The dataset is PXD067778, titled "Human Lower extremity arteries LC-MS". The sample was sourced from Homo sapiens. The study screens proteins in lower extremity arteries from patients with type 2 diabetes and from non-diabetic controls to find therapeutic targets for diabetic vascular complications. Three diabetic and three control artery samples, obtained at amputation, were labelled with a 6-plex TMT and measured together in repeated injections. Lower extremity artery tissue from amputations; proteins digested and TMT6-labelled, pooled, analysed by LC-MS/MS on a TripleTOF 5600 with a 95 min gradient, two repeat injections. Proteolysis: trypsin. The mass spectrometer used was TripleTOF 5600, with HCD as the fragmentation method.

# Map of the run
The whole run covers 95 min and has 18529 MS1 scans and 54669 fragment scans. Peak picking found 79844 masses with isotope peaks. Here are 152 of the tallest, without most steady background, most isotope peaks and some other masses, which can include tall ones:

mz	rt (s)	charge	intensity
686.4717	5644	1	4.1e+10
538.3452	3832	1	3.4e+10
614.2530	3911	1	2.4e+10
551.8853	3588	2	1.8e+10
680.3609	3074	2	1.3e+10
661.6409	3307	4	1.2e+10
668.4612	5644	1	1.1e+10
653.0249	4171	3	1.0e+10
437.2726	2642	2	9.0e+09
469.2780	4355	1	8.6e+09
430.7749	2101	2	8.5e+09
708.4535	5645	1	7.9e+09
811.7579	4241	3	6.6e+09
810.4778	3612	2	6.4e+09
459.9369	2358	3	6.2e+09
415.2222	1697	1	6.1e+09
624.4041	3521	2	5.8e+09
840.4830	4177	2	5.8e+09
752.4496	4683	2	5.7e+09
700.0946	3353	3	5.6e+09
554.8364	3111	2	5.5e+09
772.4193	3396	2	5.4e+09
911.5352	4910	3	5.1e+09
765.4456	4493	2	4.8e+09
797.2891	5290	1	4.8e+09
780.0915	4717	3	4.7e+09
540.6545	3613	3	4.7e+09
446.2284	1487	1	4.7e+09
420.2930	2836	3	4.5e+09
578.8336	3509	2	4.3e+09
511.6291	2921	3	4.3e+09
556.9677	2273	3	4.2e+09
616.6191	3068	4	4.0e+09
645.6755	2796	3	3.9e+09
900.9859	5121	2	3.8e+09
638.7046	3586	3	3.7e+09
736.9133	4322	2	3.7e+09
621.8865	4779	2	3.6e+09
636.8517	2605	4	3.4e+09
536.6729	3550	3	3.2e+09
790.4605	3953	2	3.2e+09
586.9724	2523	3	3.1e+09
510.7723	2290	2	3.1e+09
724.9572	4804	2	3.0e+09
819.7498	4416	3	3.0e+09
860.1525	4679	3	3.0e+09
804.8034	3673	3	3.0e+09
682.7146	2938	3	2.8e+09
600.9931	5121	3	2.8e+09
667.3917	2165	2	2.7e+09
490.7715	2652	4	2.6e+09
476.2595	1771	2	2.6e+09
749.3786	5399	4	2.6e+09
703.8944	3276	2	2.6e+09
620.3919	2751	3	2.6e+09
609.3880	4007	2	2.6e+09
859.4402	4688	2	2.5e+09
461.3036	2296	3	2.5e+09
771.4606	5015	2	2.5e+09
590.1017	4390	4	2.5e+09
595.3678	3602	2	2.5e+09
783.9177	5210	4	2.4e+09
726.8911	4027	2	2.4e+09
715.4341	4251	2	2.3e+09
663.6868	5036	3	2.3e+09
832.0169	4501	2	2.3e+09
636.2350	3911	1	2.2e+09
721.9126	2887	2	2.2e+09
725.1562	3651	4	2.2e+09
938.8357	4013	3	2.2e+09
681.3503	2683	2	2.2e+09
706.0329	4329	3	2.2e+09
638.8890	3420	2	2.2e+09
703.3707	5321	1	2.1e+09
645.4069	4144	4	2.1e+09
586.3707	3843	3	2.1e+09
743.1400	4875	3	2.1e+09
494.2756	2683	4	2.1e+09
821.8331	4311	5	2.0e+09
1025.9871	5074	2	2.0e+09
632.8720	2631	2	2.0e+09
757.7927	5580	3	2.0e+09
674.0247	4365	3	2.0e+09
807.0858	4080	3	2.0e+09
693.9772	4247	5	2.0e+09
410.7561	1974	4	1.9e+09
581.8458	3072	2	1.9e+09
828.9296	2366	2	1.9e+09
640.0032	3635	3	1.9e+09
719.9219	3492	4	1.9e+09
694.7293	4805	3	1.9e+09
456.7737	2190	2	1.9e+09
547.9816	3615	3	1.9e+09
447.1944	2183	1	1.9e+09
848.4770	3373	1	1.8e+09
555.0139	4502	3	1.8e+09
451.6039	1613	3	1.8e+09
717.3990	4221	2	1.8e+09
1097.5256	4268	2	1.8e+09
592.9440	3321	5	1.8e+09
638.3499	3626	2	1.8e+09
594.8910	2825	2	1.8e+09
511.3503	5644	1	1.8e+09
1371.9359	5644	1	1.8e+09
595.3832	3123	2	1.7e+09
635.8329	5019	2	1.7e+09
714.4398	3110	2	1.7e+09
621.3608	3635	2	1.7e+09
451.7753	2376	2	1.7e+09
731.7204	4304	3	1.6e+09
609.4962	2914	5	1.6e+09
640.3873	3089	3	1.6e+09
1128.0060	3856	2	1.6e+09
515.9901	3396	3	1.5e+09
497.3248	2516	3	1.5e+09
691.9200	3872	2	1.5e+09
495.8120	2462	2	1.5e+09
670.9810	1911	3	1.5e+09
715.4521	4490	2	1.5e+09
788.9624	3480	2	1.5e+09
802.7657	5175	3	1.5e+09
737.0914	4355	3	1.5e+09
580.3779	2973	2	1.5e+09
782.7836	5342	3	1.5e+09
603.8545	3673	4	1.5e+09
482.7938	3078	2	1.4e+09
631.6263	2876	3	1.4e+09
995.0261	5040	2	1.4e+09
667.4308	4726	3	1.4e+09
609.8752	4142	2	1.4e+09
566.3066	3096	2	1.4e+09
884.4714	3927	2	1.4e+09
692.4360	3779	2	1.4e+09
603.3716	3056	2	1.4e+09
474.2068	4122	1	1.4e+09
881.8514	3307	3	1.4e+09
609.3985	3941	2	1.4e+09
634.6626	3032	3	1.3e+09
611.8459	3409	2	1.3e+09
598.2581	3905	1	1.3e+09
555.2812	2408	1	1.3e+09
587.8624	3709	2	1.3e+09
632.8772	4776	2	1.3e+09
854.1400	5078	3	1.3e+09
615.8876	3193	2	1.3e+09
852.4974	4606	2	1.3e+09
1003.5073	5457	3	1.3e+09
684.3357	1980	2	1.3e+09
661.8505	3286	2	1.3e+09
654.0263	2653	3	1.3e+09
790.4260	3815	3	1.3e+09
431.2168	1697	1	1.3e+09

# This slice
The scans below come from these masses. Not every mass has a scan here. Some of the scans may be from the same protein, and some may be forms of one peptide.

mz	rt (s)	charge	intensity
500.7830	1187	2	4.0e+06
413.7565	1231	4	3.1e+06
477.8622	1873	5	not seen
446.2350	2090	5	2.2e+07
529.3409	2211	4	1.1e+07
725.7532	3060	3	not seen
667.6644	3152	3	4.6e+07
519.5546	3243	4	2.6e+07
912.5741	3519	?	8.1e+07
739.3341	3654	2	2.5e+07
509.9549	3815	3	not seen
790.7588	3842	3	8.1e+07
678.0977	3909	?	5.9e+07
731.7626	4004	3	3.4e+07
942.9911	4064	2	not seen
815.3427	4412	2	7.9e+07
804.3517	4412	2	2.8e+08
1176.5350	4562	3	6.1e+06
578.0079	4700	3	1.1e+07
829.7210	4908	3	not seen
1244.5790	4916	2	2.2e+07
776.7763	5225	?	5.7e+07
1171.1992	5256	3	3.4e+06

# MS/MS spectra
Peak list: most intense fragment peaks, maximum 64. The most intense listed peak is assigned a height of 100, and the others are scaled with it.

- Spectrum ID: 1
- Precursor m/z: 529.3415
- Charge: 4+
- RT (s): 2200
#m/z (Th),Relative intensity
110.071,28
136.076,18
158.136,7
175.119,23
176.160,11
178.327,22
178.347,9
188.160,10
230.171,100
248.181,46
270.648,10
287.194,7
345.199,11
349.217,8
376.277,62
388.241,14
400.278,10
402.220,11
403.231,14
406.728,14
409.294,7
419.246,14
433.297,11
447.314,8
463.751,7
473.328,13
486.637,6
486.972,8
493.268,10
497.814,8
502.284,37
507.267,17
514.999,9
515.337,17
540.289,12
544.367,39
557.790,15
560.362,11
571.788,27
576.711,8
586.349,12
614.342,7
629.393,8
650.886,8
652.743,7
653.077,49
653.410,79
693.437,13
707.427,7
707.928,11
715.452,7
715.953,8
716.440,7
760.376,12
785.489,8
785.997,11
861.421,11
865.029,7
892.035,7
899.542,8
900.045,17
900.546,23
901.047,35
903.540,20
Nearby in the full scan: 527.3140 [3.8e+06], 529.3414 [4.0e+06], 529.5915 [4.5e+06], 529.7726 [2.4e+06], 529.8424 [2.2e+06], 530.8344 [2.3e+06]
Assignment: [TMT6plex]-GTPEK[TMT6plex]EK[TMT6plex]LPAK[TMT6plex] [fairly high, 90%]
Protein: Sorbin and SH3 domain-containing protein 2 (SORBS2, O94875)
Assignments:
  230.171 cleaved tag
  287.194 b_1
  376.277 y_1
  388.241 b_2
  447.314 y_2
  486.637 b_7 3+
  486.972 b_7 3+ M+1
  544.367 y_3
  614.342 b_4
  785.997 b_8 2+

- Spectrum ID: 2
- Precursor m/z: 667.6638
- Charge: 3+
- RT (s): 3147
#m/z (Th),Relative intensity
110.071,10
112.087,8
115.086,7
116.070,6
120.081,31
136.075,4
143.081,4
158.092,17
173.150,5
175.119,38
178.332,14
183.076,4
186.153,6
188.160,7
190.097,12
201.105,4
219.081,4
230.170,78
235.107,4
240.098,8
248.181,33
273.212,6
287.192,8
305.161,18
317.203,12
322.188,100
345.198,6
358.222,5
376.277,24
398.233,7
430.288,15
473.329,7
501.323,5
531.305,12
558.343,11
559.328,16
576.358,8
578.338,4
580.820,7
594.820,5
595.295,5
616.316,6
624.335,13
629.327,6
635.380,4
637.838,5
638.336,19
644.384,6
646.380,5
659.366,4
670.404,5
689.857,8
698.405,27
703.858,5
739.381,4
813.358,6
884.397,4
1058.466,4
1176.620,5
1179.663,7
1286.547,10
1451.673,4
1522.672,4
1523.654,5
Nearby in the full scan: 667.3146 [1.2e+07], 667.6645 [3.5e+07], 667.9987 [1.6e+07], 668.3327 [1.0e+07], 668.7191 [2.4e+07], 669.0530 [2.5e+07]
Assignment: [TMT6plex]-SLERPMSSASMASDFR [high, 99%]
Protein: Sorbin and SH3 domain-containing protein 2 (SORBS2, O94875)
Assignments:
  112.087 immonium R-NH3
  120.081 immonium F
  158.092 y_1-NH3
  175.119 y_1
  219.081 int MS
  230.170 cleaved tag
  305.161 y_2-NH3
  317.203 b_1
  322.188 y_2
  358.222 b_4 2+
  398.233 b_5-NH3 2+
  430.288 b_2
  559.328 b_3
  594.820 b_9 2+
  629.327 b_10-H2O 2+
  638.336 b_10 2+
  698.405 b_4-NH3
  703.858 b_11 2+
  739.381 b_12 2+
  813.358 y_7
  884.397 y_8
  1058.466 y_10
  1286.547 y_12

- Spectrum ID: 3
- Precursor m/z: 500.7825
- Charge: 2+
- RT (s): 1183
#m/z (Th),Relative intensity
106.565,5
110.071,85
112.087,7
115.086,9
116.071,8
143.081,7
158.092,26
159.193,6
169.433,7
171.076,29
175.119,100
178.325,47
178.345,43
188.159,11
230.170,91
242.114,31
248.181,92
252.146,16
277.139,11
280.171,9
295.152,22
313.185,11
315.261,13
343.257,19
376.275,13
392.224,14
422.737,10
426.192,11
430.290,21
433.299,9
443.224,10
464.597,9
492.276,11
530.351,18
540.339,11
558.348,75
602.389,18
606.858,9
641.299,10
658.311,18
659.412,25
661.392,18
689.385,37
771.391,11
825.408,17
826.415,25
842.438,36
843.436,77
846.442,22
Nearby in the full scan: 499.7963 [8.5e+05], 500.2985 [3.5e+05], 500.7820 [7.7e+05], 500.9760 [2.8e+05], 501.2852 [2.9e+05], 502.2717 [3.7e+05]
Assignment: unidentified

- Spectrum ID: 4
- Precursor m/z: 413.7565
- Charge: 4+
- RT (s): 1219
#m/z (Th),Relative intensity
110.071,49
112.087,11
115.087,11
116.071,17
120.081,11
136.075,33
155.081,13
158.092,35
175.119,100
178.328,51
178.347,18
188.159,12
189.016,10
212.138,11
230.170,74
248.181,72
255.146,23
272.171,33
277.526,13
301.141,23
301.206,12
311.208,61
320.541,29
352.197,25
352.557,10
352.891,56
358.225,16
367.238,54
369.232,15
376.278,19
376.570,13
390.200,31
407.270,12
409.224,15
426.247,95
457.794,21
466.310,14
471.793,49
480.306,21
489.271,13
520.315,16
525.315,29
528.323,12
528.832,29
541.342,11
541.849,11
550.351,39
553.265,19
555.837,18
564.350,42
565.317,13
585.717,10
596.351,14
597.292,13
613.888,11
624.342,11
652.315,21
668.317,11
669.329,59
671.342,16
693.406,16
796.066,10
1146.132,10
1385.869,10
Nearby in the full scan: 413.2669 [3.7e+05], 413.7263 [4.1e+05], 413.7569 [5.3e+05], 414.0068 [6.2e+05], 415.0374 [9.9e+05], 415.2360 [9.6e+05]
Assignment: [TMT6plex]-RK[TMT6plex]SEPAVGPPR [high, 99%]
Protein: Sorbin and SH3 domain-containing protein 2 (SORBS2, O94875)
Assignments:
  112.087 immonium R-NH3
  155.081 int GP
  158.092 y_1-NH3
  175.119 y_1
  230.170 cleaved tag
  255.146 y_2-NH3
  272.171 y_2
  277.526 b_3 3+
  320.541 b_4 3+
  352.197 y_3-NH3
  352.891 b_5 3+
  376.570 b_6 3+
  407.270 b_3-NH3 2+
  409.224 y_4-NH3
  426.247 y_4
  471.793 b_4-NH3 2+
  480.306 b_4 2+
  520.315 b_5-NH3 2+
  525.315 y_5
  528.832 b_5 2+
  555.837 b_6-NH3 2+
  564.350 b_6 2+
  596.351 y_6
  613.888 b_7 2+
  693.406 y_7

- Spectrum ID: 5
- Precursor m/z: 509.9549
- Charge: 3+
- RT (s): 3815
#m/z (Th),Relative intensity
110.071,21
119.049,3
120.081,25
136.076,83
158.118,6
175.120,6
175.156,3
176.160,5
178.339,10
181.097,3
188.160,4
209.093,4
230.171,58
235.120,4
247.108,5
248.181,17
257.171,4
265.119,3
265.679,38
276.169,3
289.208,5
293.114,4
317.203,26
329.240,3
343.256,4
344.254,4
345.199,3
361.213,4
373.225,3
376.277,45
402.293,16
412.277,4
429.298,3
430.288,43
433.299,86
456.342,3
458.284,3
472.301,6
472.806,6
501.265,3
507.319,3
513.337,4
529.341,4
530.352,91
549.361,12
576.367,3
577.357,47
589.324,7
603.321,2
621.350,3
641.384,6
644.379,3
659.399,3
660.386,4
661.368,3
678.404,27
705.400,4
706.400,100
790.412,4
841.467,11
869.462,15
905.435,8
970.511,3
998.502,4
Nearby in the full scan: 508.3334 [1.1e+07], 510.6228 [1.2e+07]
Assignment: [TMT6plex]-SIFEYEPGK[TMT6plex] [high, 99%]
Protein: Sorbin and SH3 domain-containing protein 2 (SORBS2, O94875)
Assignments:
  120.081 immonium F
  136.076 immonium Y
  230.171 cleaved tag
  265.119 int EY-CO
  265.679 y_3 2+
  289.208 a_1
  293.114 int EY
  317.203 b_1
  376.277 y_1
  402.293 a_2
  412.277 b_2-H2O
  430.288 b_2
  433.299 y_2
  530.352 y_3
  549.361 a_3
  577.357 b_3
  641.384 y_4-H2O
  659.399 y_4
  678.404 a_4
  706.400 b_4
  841.467 a_5
  869.462 b_5
  970.511 a_6
  998.502 b_6

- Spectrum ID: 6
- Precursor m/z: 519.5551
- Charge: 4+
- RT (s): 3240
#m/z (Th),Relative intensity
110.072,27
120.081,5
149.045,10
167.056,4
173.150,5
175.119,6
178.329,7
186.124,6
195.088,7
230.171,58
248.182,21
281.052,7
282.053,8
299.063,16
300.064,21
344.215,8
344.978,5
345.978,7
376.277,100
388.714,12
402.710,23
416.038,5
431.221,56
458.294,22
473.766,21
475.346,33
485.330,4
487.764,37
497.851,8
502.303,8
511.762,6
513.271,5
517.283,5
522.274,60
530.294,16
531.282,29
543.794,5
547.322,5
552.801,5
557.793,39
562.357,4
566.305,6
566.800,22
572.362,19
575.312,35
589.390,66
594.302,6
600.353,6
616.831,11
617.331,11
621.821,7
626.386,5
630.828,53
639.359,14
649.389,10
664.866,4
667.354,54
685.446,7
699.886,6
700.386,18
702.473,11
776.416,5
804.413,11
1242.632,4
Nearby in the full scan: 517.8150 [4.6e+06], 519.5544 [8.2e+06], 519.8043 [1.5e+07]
Assignment: [TMT6plex]-NWHHGLSAQILNVK[TMT6plex] [high, 99%]
Protein: Isoform 4 of LIM domain-binding protein 3 (LDB3, O75112-4)
Assignments:
  110.072 immonium H
  195.088 int HG
  230.171 cleaved tag
  344.215 b_1
  376.277 y_1
  402.710 b_4 2+
  431.221 b_5 2+
  475.346 y_2
  487.764 b_6 2+
  502.303 a_2
  513.271 b_2-NH3
  522.274 b_7-H2O 2+
  530.294 b_2
  531.282 b_7 2+
  557.793 b_8-H2O 2+
  566.800 b_8 2+
  572.362 y_3-NH3
  589.390 y_3
  621.821 b_9-H2O 2+
  630.828 b_9 2+
  639.359 a_3
  667.354 b_3
  685.446 y_4-NH3
  702.473 y_4
  776.416 a_4
  804.413 b_4
  1242.632 b_9-H2O

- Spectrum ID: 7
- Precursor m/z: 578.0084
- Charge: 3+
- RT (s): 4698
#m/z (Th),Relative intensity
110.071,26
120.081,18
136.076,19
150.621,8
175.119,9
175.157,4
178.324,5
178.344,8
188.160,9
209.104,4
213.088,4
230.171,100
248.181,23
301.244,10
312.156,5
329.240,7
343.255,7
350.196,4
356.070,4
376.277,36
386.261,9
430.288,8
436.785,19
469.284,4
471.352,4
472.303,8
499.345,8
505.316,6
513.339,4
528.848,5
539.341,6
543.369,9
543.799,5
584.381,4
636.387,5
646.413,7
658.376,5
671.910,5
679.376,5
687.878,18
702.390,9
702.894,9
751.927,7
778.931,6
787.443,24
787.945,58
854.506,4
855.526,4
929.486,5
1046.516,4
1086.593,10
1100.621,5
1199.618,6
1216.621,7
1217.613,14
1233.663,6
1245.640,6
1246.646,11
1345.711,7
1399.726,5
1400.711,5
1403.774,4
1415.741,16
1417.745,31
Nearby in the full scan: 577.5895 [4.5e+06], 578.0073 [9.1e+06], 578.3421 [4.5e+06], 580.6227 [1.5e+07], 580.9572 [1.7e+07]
Assignment: [TMT6plex]-VGIFPISYVEK[TMT6plex], carrying a sodium ion in place of a proton (+21.982 Da) at an undetermined site [fairly high, 90%]
Protein: Sorbin and SH3 domain-containing protein 2 (SORBS2, O94875)
Assignments:
  120.081 immonium F
  136.076 immonium Y
  230.171 cleaved tag
  301.244 a_1
  329.240 b_1
  376.277 y_1
  386.261 b_2
  471.352 a_3
  499.345 b_3
  543.799 y_7 2+
  646.413 b_4
  702.390 y_10 2+
  702.894 y_10 2+ M+1
  1086.593 y_7
  1216.621 y_8-NH3
  1233.663 y_8
  1403.774 y_10

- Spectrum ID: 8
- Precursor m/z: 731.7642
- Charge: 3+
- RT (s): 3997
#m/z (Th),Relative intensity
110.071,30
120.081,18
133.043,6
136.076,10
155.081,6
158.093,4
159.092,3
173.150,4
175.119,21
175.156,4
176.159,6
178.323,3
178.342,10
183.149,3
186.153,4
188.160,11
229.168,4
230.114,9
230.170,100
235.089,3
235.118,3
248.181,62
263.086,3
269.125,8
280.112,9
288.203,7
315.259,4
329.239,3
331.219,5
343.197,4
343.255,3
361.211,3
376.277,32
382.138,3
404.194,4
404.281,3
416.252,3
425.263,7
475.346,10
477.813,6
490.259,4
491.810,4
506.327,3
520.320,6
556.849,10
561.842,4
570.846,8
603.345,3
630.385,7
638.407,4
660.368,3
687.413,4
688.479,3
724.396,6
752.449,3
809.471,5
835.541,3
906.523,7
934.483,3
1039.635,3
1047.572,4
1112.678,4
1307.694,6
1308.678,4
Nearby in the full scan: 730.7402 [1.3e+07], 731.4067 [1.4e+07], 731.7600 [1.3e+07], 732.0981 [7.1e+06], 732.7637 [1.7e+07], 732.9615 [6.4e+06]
Assignment: [TMT6plex]-TK[TMT6plex]FFGTFPGNYVK[TMT6plex] [high, 99%]
Protein: Sorbin and SH3 domain-containing protein 2 (SORBS2, O94875)
Assignments:
  120.081 immonium F
  136.076 immonium Y
  230.170 cleaved tag
  269.125 int PGN
  331.219 b_1
  376.277 y_1
  475.346 y_2
  491.810 b_4 2+
  520.320 b_5 2+
  561.842 b_6-H2O 2+
  570.846 b_6 2+
  638.407 y_3
  688.479 b_2
  752.449 y_4
  809.471 y_5
  835.541 b_3
  906.523 y_6
  1039.635 b_5

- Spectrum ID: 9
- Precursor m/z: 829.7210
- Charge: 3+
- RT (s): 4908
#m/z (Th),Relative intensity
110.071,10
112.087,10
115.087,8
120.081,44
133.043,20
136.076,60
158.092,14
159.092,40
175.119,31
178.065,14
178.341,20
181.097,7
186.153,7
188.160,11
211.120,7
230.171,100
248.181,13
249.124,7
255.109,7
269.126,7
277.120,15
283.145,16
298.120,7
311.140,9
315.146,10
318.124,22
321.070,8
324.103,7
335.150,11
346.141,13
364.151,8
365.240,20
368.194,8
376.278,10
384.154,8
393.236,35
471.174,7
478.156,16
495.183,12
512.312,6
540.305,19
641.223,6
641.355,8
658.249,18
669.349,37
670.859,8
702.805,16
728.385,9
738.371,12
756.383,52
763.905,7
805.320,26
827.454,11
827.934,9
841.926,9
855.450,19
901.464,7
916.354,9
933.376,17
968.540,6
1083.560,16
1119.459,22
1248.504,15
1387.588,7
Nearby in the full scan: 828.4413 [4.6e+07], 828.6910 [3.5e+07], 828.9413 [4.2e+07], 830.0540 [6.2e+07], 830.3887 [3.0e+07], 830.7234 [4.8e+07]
Assignment: [TMT6plex]-YFESVLDREWQFYC[Carbamidomethyl]C[Carbamidomethyl]R [high, 99%]
Protein: Dermatopontin (DPT, Q07507)
Assignments:
  112.087 immonium R-NH3
  120.081 immonium F
  133.043 immonium C(cam)
  136.076 immonium Y
  158.092 y_1-NH3
  159.092 immonium W
  175.119 y_1
  230.171 cleaved tag
  249.124 int FE-CO
  277.120 int FE
  283.145 int FY-CO
  311.140 int FY
  315.146 int WQ
  318.124 y_2-NH3
  321.070 int C[Carbamidomethyl]C[Carbamidomethyl]
  324.103 int YC[Carbamidomethyl]
  335.150 y_2
  346.141 int FES-H2O
  364.151 int FES
  365.240 a_1
  393.236 b_1
  471.174 int FYC[Carbamidomethyl]
  478.156 y_3-NH3
  495.183 y_3
  512.312 a_2
  540.305 b_2
  641.223 y_4-NH3
  641.355 a_3
  658.249 y_4
  669.349 b_3
  702.805 y_9 2+
  728.385 a_4
  738.371 b_4-H2O
  756.383 b_4
  805.320 y_5
  827.454 a_5
  841.926 b_11 2+
  855.450 b_5
  916.354 y_6-NH3
  933.376 y_6
  968.540 b_6
  1083.560 b_7
  1119.459 y_7
  1248.504 y_8
  1387.588 y_9-NH3

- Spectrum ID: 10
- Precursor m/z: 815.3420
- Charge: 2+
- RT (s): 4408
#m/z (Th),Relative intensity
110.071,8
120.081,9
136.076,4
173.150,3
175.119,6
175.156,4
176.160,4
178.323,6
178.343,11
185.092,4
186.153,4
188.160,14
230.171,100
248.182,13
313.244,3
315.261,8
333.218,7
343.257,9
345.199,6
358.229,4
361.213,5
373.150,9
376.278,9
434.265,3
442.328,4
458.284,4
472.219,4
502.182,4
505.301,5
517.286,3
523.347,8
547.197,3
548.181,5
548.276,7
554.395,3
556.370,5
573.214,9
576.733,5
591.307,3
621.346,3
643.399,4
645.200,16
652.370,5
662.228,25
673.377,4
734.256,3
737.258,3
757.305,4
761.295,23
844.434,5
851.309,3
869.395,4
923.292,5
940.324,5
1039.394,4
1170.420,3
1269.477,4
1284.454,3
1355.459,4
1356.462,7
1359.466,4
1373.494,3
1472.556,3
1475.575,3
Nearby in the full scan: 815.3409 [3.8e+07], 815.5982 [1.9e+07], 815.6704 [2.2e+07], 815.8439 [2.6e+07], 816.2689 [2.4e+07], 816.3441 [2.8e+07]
Assignment: no confident match

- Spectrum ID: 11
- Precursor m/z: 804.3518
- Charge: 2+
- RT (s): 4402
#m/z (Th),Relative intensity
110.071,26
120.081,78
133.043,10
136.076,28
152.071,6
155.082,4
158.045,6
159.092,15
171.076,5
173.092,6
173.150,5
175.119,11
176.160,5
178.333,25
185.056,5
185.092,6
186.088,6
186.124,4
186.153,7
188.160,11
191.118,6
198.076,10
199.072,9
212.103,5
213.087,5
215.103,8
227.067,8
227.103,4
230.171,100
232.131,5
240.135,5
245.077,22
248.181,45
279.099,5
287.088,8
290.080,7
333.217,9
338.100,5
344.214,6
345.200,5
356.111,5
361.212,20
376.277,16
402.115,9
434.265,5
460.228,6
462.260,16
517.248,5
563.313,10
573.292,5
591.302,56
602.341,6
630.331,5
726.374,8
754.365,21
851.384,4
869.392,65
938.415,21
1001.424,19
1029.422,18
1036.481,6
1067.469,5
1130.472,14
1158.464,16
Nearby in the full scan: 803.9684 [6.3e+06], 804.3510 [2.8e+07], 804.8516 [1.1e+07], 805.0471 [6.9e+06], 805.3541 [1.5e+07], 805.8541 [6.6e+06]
Assignment: [TMT6plex]-MTEYDC[Carbamidomethyl]EFANV [high, 99%]
Protein: Dermatopontin (DPT, Q07507)
Assignments:
  120.081 immonium F
  133.043 immonium C(cam)
  136.076 immonium Y
  186.088 int AN
  215.103 y_2-NH3
  230.171 cleaved tag
  232.131 y_2
  279.099 int YD
  290.080 int C[Carbamidomethyl]E
  333.217 a_1
  361.212 b_1
  434.265 a_2
  462.260 b_2
  573.292 b_3-H2O
  591.302 b_3
  726.374 a_4
  754.365 b_4
  851.384 b_5-H2O
  869.392 b_5
  1001.424 a_6
  1029.422 b_6
  1130.472 a_7
  1158.464 b_7

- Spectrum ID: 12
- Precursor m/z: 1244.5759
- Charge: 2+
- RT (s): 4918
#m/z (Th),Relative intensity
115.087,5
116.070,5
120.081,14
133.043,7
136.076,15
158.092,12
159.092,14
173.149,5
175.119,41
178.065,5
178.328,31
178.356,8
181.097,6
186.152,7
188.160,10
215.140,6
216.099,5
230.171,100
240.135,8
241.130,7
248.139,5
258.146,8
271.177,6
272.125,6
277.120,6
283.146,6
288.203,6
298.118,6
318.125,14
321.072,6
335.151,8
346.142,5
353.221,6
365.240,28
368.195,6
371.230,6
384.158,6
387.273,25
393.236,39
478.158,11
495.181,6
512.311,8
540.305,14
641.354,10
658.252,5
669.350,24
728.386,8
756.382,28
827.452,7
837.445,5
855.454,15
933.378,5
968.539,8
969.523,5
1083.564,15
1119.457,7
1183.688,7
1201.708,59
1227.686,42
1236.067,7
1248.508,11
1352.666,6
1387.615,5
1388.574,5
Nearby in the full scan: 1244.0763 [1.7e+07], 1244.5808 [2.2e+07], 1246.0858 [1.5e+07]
Assignment: [TMT6plex]-YFESVLDREWQFYC[Carbamidomethyl]C[Carbamidomethyl]R isolated at M+1 [high, 99%]
Protein: Dermatopontin (DPT, Q07507)
Assignments:
  120.081 immonium F
  133.043 immonium C(cam)
  136.076 immonium Y
  158.092 y_1-NH3
  159.092 immonium W
  175.119 y_1
  230.171 cleaved tag
  277.120 int FE
  318.125 y_2-NH3
  321.072 int C[Carbamidomethyl]C[Carbamidomethyl]
  335.151 y_2
  365.240 a_1
  393.236 b_1
  478.158 y_3-NH3
  495.181 y_3
  512.311 a_2
  540.305 b_2
  641.354 a_3
  658.252 y_4
  669.350 b_3
  728.386 a_4
  756.382 b_4
  827.452 a_5
  837.445 b_5-H2O
  855.454 b_5
  933.378 y_6
  968.539 b_6
  1083.564 b_7
  1119.457 y_7
  1248.508 y_8

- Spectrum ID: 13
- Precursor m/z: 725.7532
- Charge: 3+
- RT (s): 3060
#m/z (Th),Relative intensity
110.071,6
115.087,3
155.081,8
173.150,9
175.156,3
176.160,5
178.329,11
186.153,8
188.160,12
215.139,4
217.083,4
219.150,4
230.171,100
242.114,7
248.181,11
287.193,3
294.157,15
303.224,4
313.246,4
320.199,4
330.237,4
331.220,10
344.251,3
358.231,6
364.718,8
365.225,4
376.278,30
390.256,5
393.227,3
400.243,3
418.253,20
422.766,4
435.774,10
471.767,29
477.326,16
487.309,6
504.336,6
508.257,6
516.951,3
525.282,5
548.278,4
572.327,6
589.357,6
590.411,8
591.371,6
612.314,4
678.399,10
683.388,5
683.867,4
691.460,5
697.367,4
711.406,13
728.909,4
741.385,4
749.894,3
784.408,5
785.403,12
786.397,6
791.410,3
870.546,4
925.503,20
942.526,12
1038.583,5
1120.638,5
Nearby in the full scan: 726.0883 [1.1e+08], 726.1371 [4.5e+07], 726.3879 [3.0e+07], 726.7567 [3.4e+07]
Assignment: [TMT6plex]-TSPGRVDLPGSSTTLTK[TMT6plex] [high, 99%]
Protein: Sorbin and SH3 domain-containing protein 2 (SORBS2, O94875)
Assignments:
  230.171 cleaved tag
  242.114 int SPG
  287.193 y_3-NH3 2+
  303.224 a_1
  331.220 b_1
  364.718 b_5 2+
  376.278 y_1
  390.256 a_2
  400.243 b_2-H2O
  418.253 b_2
  471.767 b_7 2+
  477.326 y_2
  487.309 a_3
  525.282 int PGRVD
  572.327 b_4
  590.411 y_3
  683.867 b_12-NH3 2+
  691.460 y_4
  711.406 b_5-NH3
  925.503 b_7-NH3
  942.526 b_7
  1038.583 b_8-NH3
  1120.638 y_9

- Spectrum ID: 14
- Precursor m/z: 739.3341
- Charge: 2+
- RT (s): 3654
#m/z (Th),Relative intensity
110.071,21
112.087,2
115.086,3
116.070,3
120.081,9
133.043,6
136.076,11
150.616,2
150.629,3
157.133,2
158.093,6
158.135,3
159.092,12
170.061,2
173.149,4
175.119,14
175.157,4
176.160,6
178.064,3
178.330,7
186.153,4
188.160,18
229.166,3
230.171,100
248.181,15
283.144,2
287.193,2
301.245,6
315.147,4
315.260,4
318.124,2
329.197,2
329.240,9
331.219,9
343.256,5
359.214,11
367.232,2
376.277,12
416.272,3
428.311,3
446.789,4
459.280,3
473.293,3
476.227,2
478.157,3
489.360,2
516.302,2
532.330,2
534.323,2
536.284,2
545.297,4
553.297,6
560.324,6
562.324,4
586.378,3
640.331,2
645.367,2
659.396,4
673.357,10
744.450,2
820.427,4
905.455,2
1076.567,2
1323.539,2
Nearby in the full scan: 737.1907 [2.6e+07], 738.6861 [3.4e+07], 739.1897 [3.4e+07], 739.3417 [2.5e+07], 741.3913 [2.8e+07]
Assignment: [TMT6plex]-EWQFYC[Carbamidomethyl]C[Carbamidomethyl]R [high, 98%]
Protein: Dermatopontin (DPT, Q07507)
Assignments:
  112.087 immonium R-NH3
  120.081 immonium F
  133.043 immonium C(cam)
  136.076 immonium Y
  158.093 y_1-NH3
  159.092 immonium W
  175.119 y_1
  230.171 cleaved tag
  318.124 y_2-NH3
  331.219 a_1
  359.214 b_1
  478.157 y_3-NH3
  545.297 b_2
  645.367 a_3
  673.357 b_3
  820.427 b_4

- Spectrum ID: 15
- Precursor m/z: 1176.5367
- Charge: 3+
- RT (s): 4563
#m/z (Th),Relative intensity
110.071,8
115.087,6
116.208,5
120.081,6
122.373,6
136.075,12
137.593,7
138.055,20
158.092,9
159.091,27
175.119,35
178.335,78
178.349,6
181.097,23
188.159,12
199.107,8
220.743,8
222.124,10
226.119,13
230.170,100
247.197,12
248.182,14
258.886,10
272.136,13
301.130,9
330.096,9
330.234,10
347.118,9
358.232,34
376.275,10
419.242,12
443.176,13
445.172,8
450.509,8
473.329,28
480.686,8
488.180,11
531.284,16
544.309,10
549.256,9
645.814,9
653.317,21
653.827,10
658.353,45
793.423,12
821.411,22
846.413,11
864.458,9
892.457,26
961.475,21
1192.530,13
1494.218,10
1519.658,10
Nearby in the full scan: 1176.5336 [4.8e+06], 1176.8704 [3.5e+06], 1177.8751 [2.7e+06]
Assignment: [TMT6plex]-QWNYAC[Carbamidomethyl]M[Oxidation]PTPQSLGEPTEC[Carbamidomethyl]WWEEINR [fairly high, 90%]
Protein: Dermatopontin (DPT, Q07507)
Assignments:
  136.075 immonium Y
  158.092 y_1-NH3
  159.091 immonium W
  175.119 y_1
  230.170 cleaved tag
  272.136 y_2-NH3
  330.234 a_1
  358.232 b_1
  445.172 int WEE
  488.180 int PTEC[Carbamidomethyl]
  531.284 y_4
  544.309 b_2
  658.353 b_3
  793.423 a_4
  821.411 b_4
  846.413 y_6
  864.458 a_5
  892.457 b_5
  1192.530 y_8
  1519.658 y_11

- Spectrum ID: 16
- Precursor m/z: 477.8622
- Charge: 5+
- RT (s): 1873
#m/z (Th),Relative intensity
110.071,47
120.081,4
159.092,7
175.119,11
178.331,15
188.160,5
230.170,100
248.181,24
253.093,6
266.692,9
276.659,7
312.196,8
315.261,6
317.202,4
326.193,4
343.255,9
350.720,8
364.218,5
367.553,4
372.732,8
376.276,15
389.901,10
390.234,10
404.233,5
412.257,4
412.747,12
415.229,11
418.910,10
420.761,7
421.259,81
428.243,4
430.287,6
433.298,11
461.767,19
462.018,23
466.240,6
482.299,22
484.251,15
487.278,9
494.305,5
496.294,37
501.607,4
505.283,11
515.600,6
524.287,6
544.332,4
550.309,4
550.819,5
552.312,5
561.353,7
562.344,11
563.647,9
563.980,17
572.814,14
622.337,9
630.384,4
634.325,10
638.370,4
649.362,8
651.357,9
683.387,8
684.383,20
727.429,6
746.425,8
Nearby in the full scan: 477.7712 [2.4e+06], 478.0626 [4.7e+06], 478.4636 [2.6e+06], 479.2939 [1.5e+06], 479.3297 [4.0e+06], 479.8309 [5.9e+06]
Assignment: [TMT6plex]-SSTEK[TMT6plex]HDWDPPDRK[TMT6plex] [high, 99%]
Protein: Sorbin and SH3 domain-containing protein 2 (SORBS2, O94875)
Assignments:
  110.071 immonium H
  159.092 immonium W
  230.170 cleaved tag
  266.692 y_2 2+
  317.202 b_1
  364.218 y_4-NH3 2+
  372.732 y_4 2+
  376.276 y_1
  404.233 b_2
  412.257 y_5-H2O 2+
  412.747 y_5-NH3 2+
  415.229 b_7 3+
  421.259 y_5 2+
  466.240 int PPDR
  496.294 b_5 2+
  505.283 b_3
  515.600 b_9 3+
  622.337 b_7 2+
  630.384 y_3-NH3
  634.325 b_4
  727.429 y_4-NH3

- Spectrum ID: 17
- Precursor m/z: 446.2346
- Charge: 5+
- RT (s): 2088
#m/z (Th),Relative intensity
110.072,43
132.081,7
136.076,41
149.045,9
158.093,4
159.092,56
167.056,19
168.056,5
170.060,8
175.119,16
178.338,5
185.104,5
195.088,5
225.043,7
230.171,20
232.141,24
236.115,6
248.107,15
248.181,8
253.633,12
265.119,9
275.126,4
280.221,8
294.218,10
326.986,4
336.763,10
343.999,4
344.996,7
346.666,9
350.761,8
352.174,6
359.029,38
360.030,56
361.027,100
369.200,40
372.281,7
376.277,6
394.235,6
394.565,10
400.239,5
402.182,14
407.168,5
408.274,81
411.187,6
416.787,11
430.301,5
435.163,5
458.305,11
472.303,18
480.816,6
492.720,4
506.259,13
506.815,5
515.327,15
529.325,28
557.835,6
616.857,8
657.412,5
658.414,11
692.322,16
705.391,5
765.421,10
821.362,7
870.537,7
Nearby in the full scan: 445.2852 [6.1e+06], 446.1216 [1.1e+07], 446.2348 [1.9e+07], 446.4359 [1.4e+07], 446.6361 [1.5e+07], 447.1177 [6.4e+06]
Assignment: [TMT6plex]-K[TMT6plex]IDQNWYEGEHHGR [high, 99%]
Protein: Sorbin and SH3 domain-containing protein 2 (SORBS2, O94875)
Assignments:
  110.072 immonium H
  136.076 immonium Y
  158.093 y_1-NH3
  159.092 immonium W
  175.119 y_1
  185.104 y_3 2+
  195.088 int HG
  230.171 cleaved tag
  232.141 y_2
  253.633 y_4 2+
  275.126 int HH
  294.218 b_1 2+
  346.666 y_6 2+
  350.761 b_2 2+
  352.174 y_3-NH3
  369.200 y_3
  402.182 y_7-H2O 2+
  408.274 b_3 2+
  411.187 y_7 2+
  472.303 b_4 2+
  492.720 y_8 2+
  506.259 y_4
  529.325 b_5 2+
  692.322 y_6
  821.362 y_7

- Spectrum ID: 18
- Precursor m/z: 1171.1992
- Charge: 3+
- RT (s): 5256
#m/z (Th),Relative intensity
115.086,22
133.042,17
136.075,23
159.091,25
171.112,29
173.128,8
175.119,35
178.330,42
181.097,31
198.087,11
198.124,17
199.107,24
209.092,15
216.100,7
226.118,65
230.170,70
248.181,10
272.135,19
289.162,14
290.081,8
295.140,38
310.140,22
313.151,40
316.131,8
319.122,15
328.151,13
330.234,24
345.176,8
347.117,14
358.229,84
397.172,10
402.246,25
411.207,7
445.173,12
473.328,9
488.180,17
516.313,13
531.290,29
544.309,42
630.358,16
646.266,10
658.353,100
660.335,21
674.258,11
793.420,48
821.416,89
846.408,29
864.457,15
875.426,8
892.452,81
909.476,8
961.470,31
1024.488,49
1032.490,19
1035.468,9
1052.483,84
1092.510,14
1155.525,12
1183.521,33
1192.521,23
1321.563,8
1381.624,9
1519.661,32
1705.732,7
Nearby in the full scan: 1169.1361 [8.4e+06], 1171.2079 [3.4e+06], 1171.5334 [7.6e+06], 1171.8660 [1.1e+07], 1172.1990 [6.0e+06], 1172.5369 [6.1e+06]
Relative to scan 15, the neutral mass is about 16.01 Da lighter. The peaks in common include that scan's b_3, b_4, b_5, y_1, y_4, y_6, y_8 and y_11.
Assignment: [TMT6plex]-QWNYAC[Carbamidomethyl]MPTPQSLGEPTEC[Carbamidomethyl]WWEEINR [high, 99%]
Protein: Dermatopontin (DPT, Q07507)
Assignments:
  133.042 immonium C(cam)
  136.075 immonium Y
  159.091 immonium W
  171.112 int LG
  175.119 y_1
  181.097 int PT-H2O
  198.087 int QS-H2O
  198.124 int PQ-CO
  199.107 int PT
  216.100 int QS
  226.118 int PQ
  230.170 cleaved tag
  272.135 y_2-NH3
  289.162 y_2
  290.081 int EC[Carbamidomethyl]
  295.140 int PQS-H2O
  310.140 int EPT-H2O
  313.151 int PQS
  316.131 int WE
  319.122 int C[Carbamidomethyl]W-CO
  328.151 int EPT
  330.234 a_1
  347.117 int C[Carbamidomethyl]W
  358.229 b_1
  402.246 y_3
  445.173 int WEE
  488.180 int PTEC[Carbamidomethyl]
  516.313 a_2
  531.290 y_4
  544.309 b_2
  630.358 a_3
  658.353 b_3
  660.335 y_5
  674.258 int PTEC[Carbamidomethyl]W
  793.420 a_4
  821.416 b_4
  846.408 y_6
  864.457 a_5
  875.426 b_5-NH3
  892.452 b_5
  1024.488 a_6
  1032.490 y_7
  1052.483 b_6
  1155.525 a_7
  1183.521 b_7
  1192.521 y_8
  1321.563 y_9
  1381.624 b_9
  1519.661 y_11
  1705.732 y_13

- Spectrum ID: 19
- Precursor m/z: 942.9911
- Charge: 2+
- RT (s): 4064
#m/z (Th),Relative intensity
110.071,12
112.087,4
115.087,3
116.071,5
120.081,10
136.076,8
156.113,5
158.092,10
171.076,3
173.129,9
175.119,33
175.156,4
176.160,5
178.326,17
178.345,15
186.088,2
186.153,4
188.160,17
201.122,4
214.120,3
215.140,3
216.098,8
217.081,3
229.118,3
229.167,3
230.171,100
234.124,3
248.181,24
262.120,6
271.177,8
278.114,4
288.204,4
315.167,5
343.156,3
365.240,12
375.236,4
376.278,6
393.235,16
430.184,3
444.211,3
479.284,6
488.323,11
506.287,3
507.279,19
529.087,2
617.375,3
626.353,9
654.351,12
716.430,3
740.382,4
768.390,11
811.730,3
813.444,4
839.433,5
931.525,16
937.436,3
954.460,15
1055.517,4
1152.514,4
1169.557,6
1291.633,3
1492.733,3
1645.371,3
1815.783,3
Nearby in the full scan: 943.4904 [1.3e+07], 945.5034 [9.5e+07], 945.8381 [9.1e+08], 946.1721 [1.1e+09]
Assignment: [TMT6plex]-YNFNADTNVELSLR [high, 99%]
Protein: Sorbin and SH3 domain-containing protein 2 (SORBS2, O94875)
Assignments:
  112.087 immonium R-NH3
  120.081 immonium F
  136.076 immonium Y
  158.092 y_1-NH3
  175.119 y_1
  186.088 int NA
  214.120 int NV
  216.098 int TN
  217.081 int DT
  229.118 int VE
  230.171 cleaved tag
  234.124 int NF-CO
  262.120 int NF
  271.177 y_2-NH3
  288.204 y_2
  315.167 int TNV
  365.240 a_1
  375.236 y_3
  393.235 b_1
  444.211 int TNVE
  479.284 a_2
  488.323 y_4
  507.279 b_2
  626.353 a_3
  654.351 b_3
  716.430 y_6
  768.390 b_4
  813.444 y_7-NH3
  839.433 b_5
  931.525 y_8
  937.436 b_6-NH3
  954.460 b_6
  1055.517 b_7
  1152.514 b_8-NH3
  1169.557 b_8
  1492.733 y_13

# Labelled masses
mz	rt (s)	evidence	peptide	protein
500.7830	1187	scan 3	not assigned	-
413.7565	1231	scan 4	[TMT6plex]-RK[TMT6plex]SEPAVGPPR	SORBS2
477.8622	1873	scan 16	[TMT6plex]-SSTEK[TMT6plex]HDWDPPDRK[TMT6plex]	SORBS2
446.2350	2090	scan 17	[TMT6plex]-K[TMT6plex]IDQNWYEGEHHGR	SORBS2
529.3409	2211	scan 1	[TMT6plex]-GTPEK[TMT6plex]EK[TMT6plex]LPAK[TMT6plex]	SORBS2
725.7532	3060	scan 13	[TMT6plex]-TSPGRVDLPGSSTTLTK[TMT6plex]	SORBS2
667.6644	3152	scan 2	[TMT6plex]-SLERPMSSASMASDFR	SORBS2
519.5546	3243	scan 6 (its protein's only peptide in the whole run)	[TMT6plex]-NWHHGLSAQILNVK[TMT6plex]	LDB3 (rests on one peptide)
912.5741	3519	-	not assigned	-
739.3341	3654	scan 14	[TMT6plex]-EWQFYC[Carbamidomethyl]C[Carbamidomethyl]R	DPT
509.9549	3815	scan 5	[TMT6plex]-SIFEYEPGK[TMT6plex]	SORBS2
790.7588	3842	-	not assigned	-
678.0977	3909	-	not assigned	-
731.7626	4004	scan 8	[TMT6plex]-TK[TMT6plex]FFGTFPGNYVK[TMT6plex]	SORBS2
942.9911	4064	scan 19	[TMT6plex]-YNFNADTNVELSLR	SORBS2
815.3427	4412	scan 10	not assigned	-
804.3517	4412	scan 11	[TMT6plex]-MTEYDC[Carbamidomethyl]EFANV	DPT
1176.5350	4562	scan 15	[TMT6plex]-QWNYAC[Carbamidomethyl]M[Oxidation]PTPQSLGEPTEC[Carbamidomethyl]WWEEINR	DPT
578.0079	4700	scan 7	[TMT6plex]-VGIFPISYVEK[TMT6plex] with a sodium ion in place of a proton (+21.982 Da); the site is not settled	SORBS2
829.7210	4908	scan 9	[TMT6plex]-YFESVLDREWQFYC[Carbamidomethyl]C[Carbamidomethyl]R	DPT
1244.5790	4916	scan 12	[TMT6plex]-YFESVLDREWQFYC[Carbamidomethyl]C[Carbamidomethyl]R isolated at M+1	DPT
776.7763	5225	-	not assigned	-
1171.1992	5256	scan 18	[TMT6plex]-QWNYAC[Carbamidomethyl]MPTPQSLGEPTEC[Carbamidomethyl]WWEEINR	DPT

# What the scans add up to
- Scans 1, 2, 4, 5, 7, 8, 13, 16, 17 and 19: 10 peptides of Sorbin and SH3 domain-containing protein 2 (SORBS2, O94875). These scans cover residues 186-199, 211-219, 239-254, 257-267, 277-293, 859-869, 895-919, 947-960 and 1086-1098 of its 1100 residues.
- Scans 9, 11, 12, 14, 15 and 18: 4 peptides of Dermatopontin (DPT, Q07507). These scans cover residues 72-97, 119-134 and 191-201 of its 201 residues.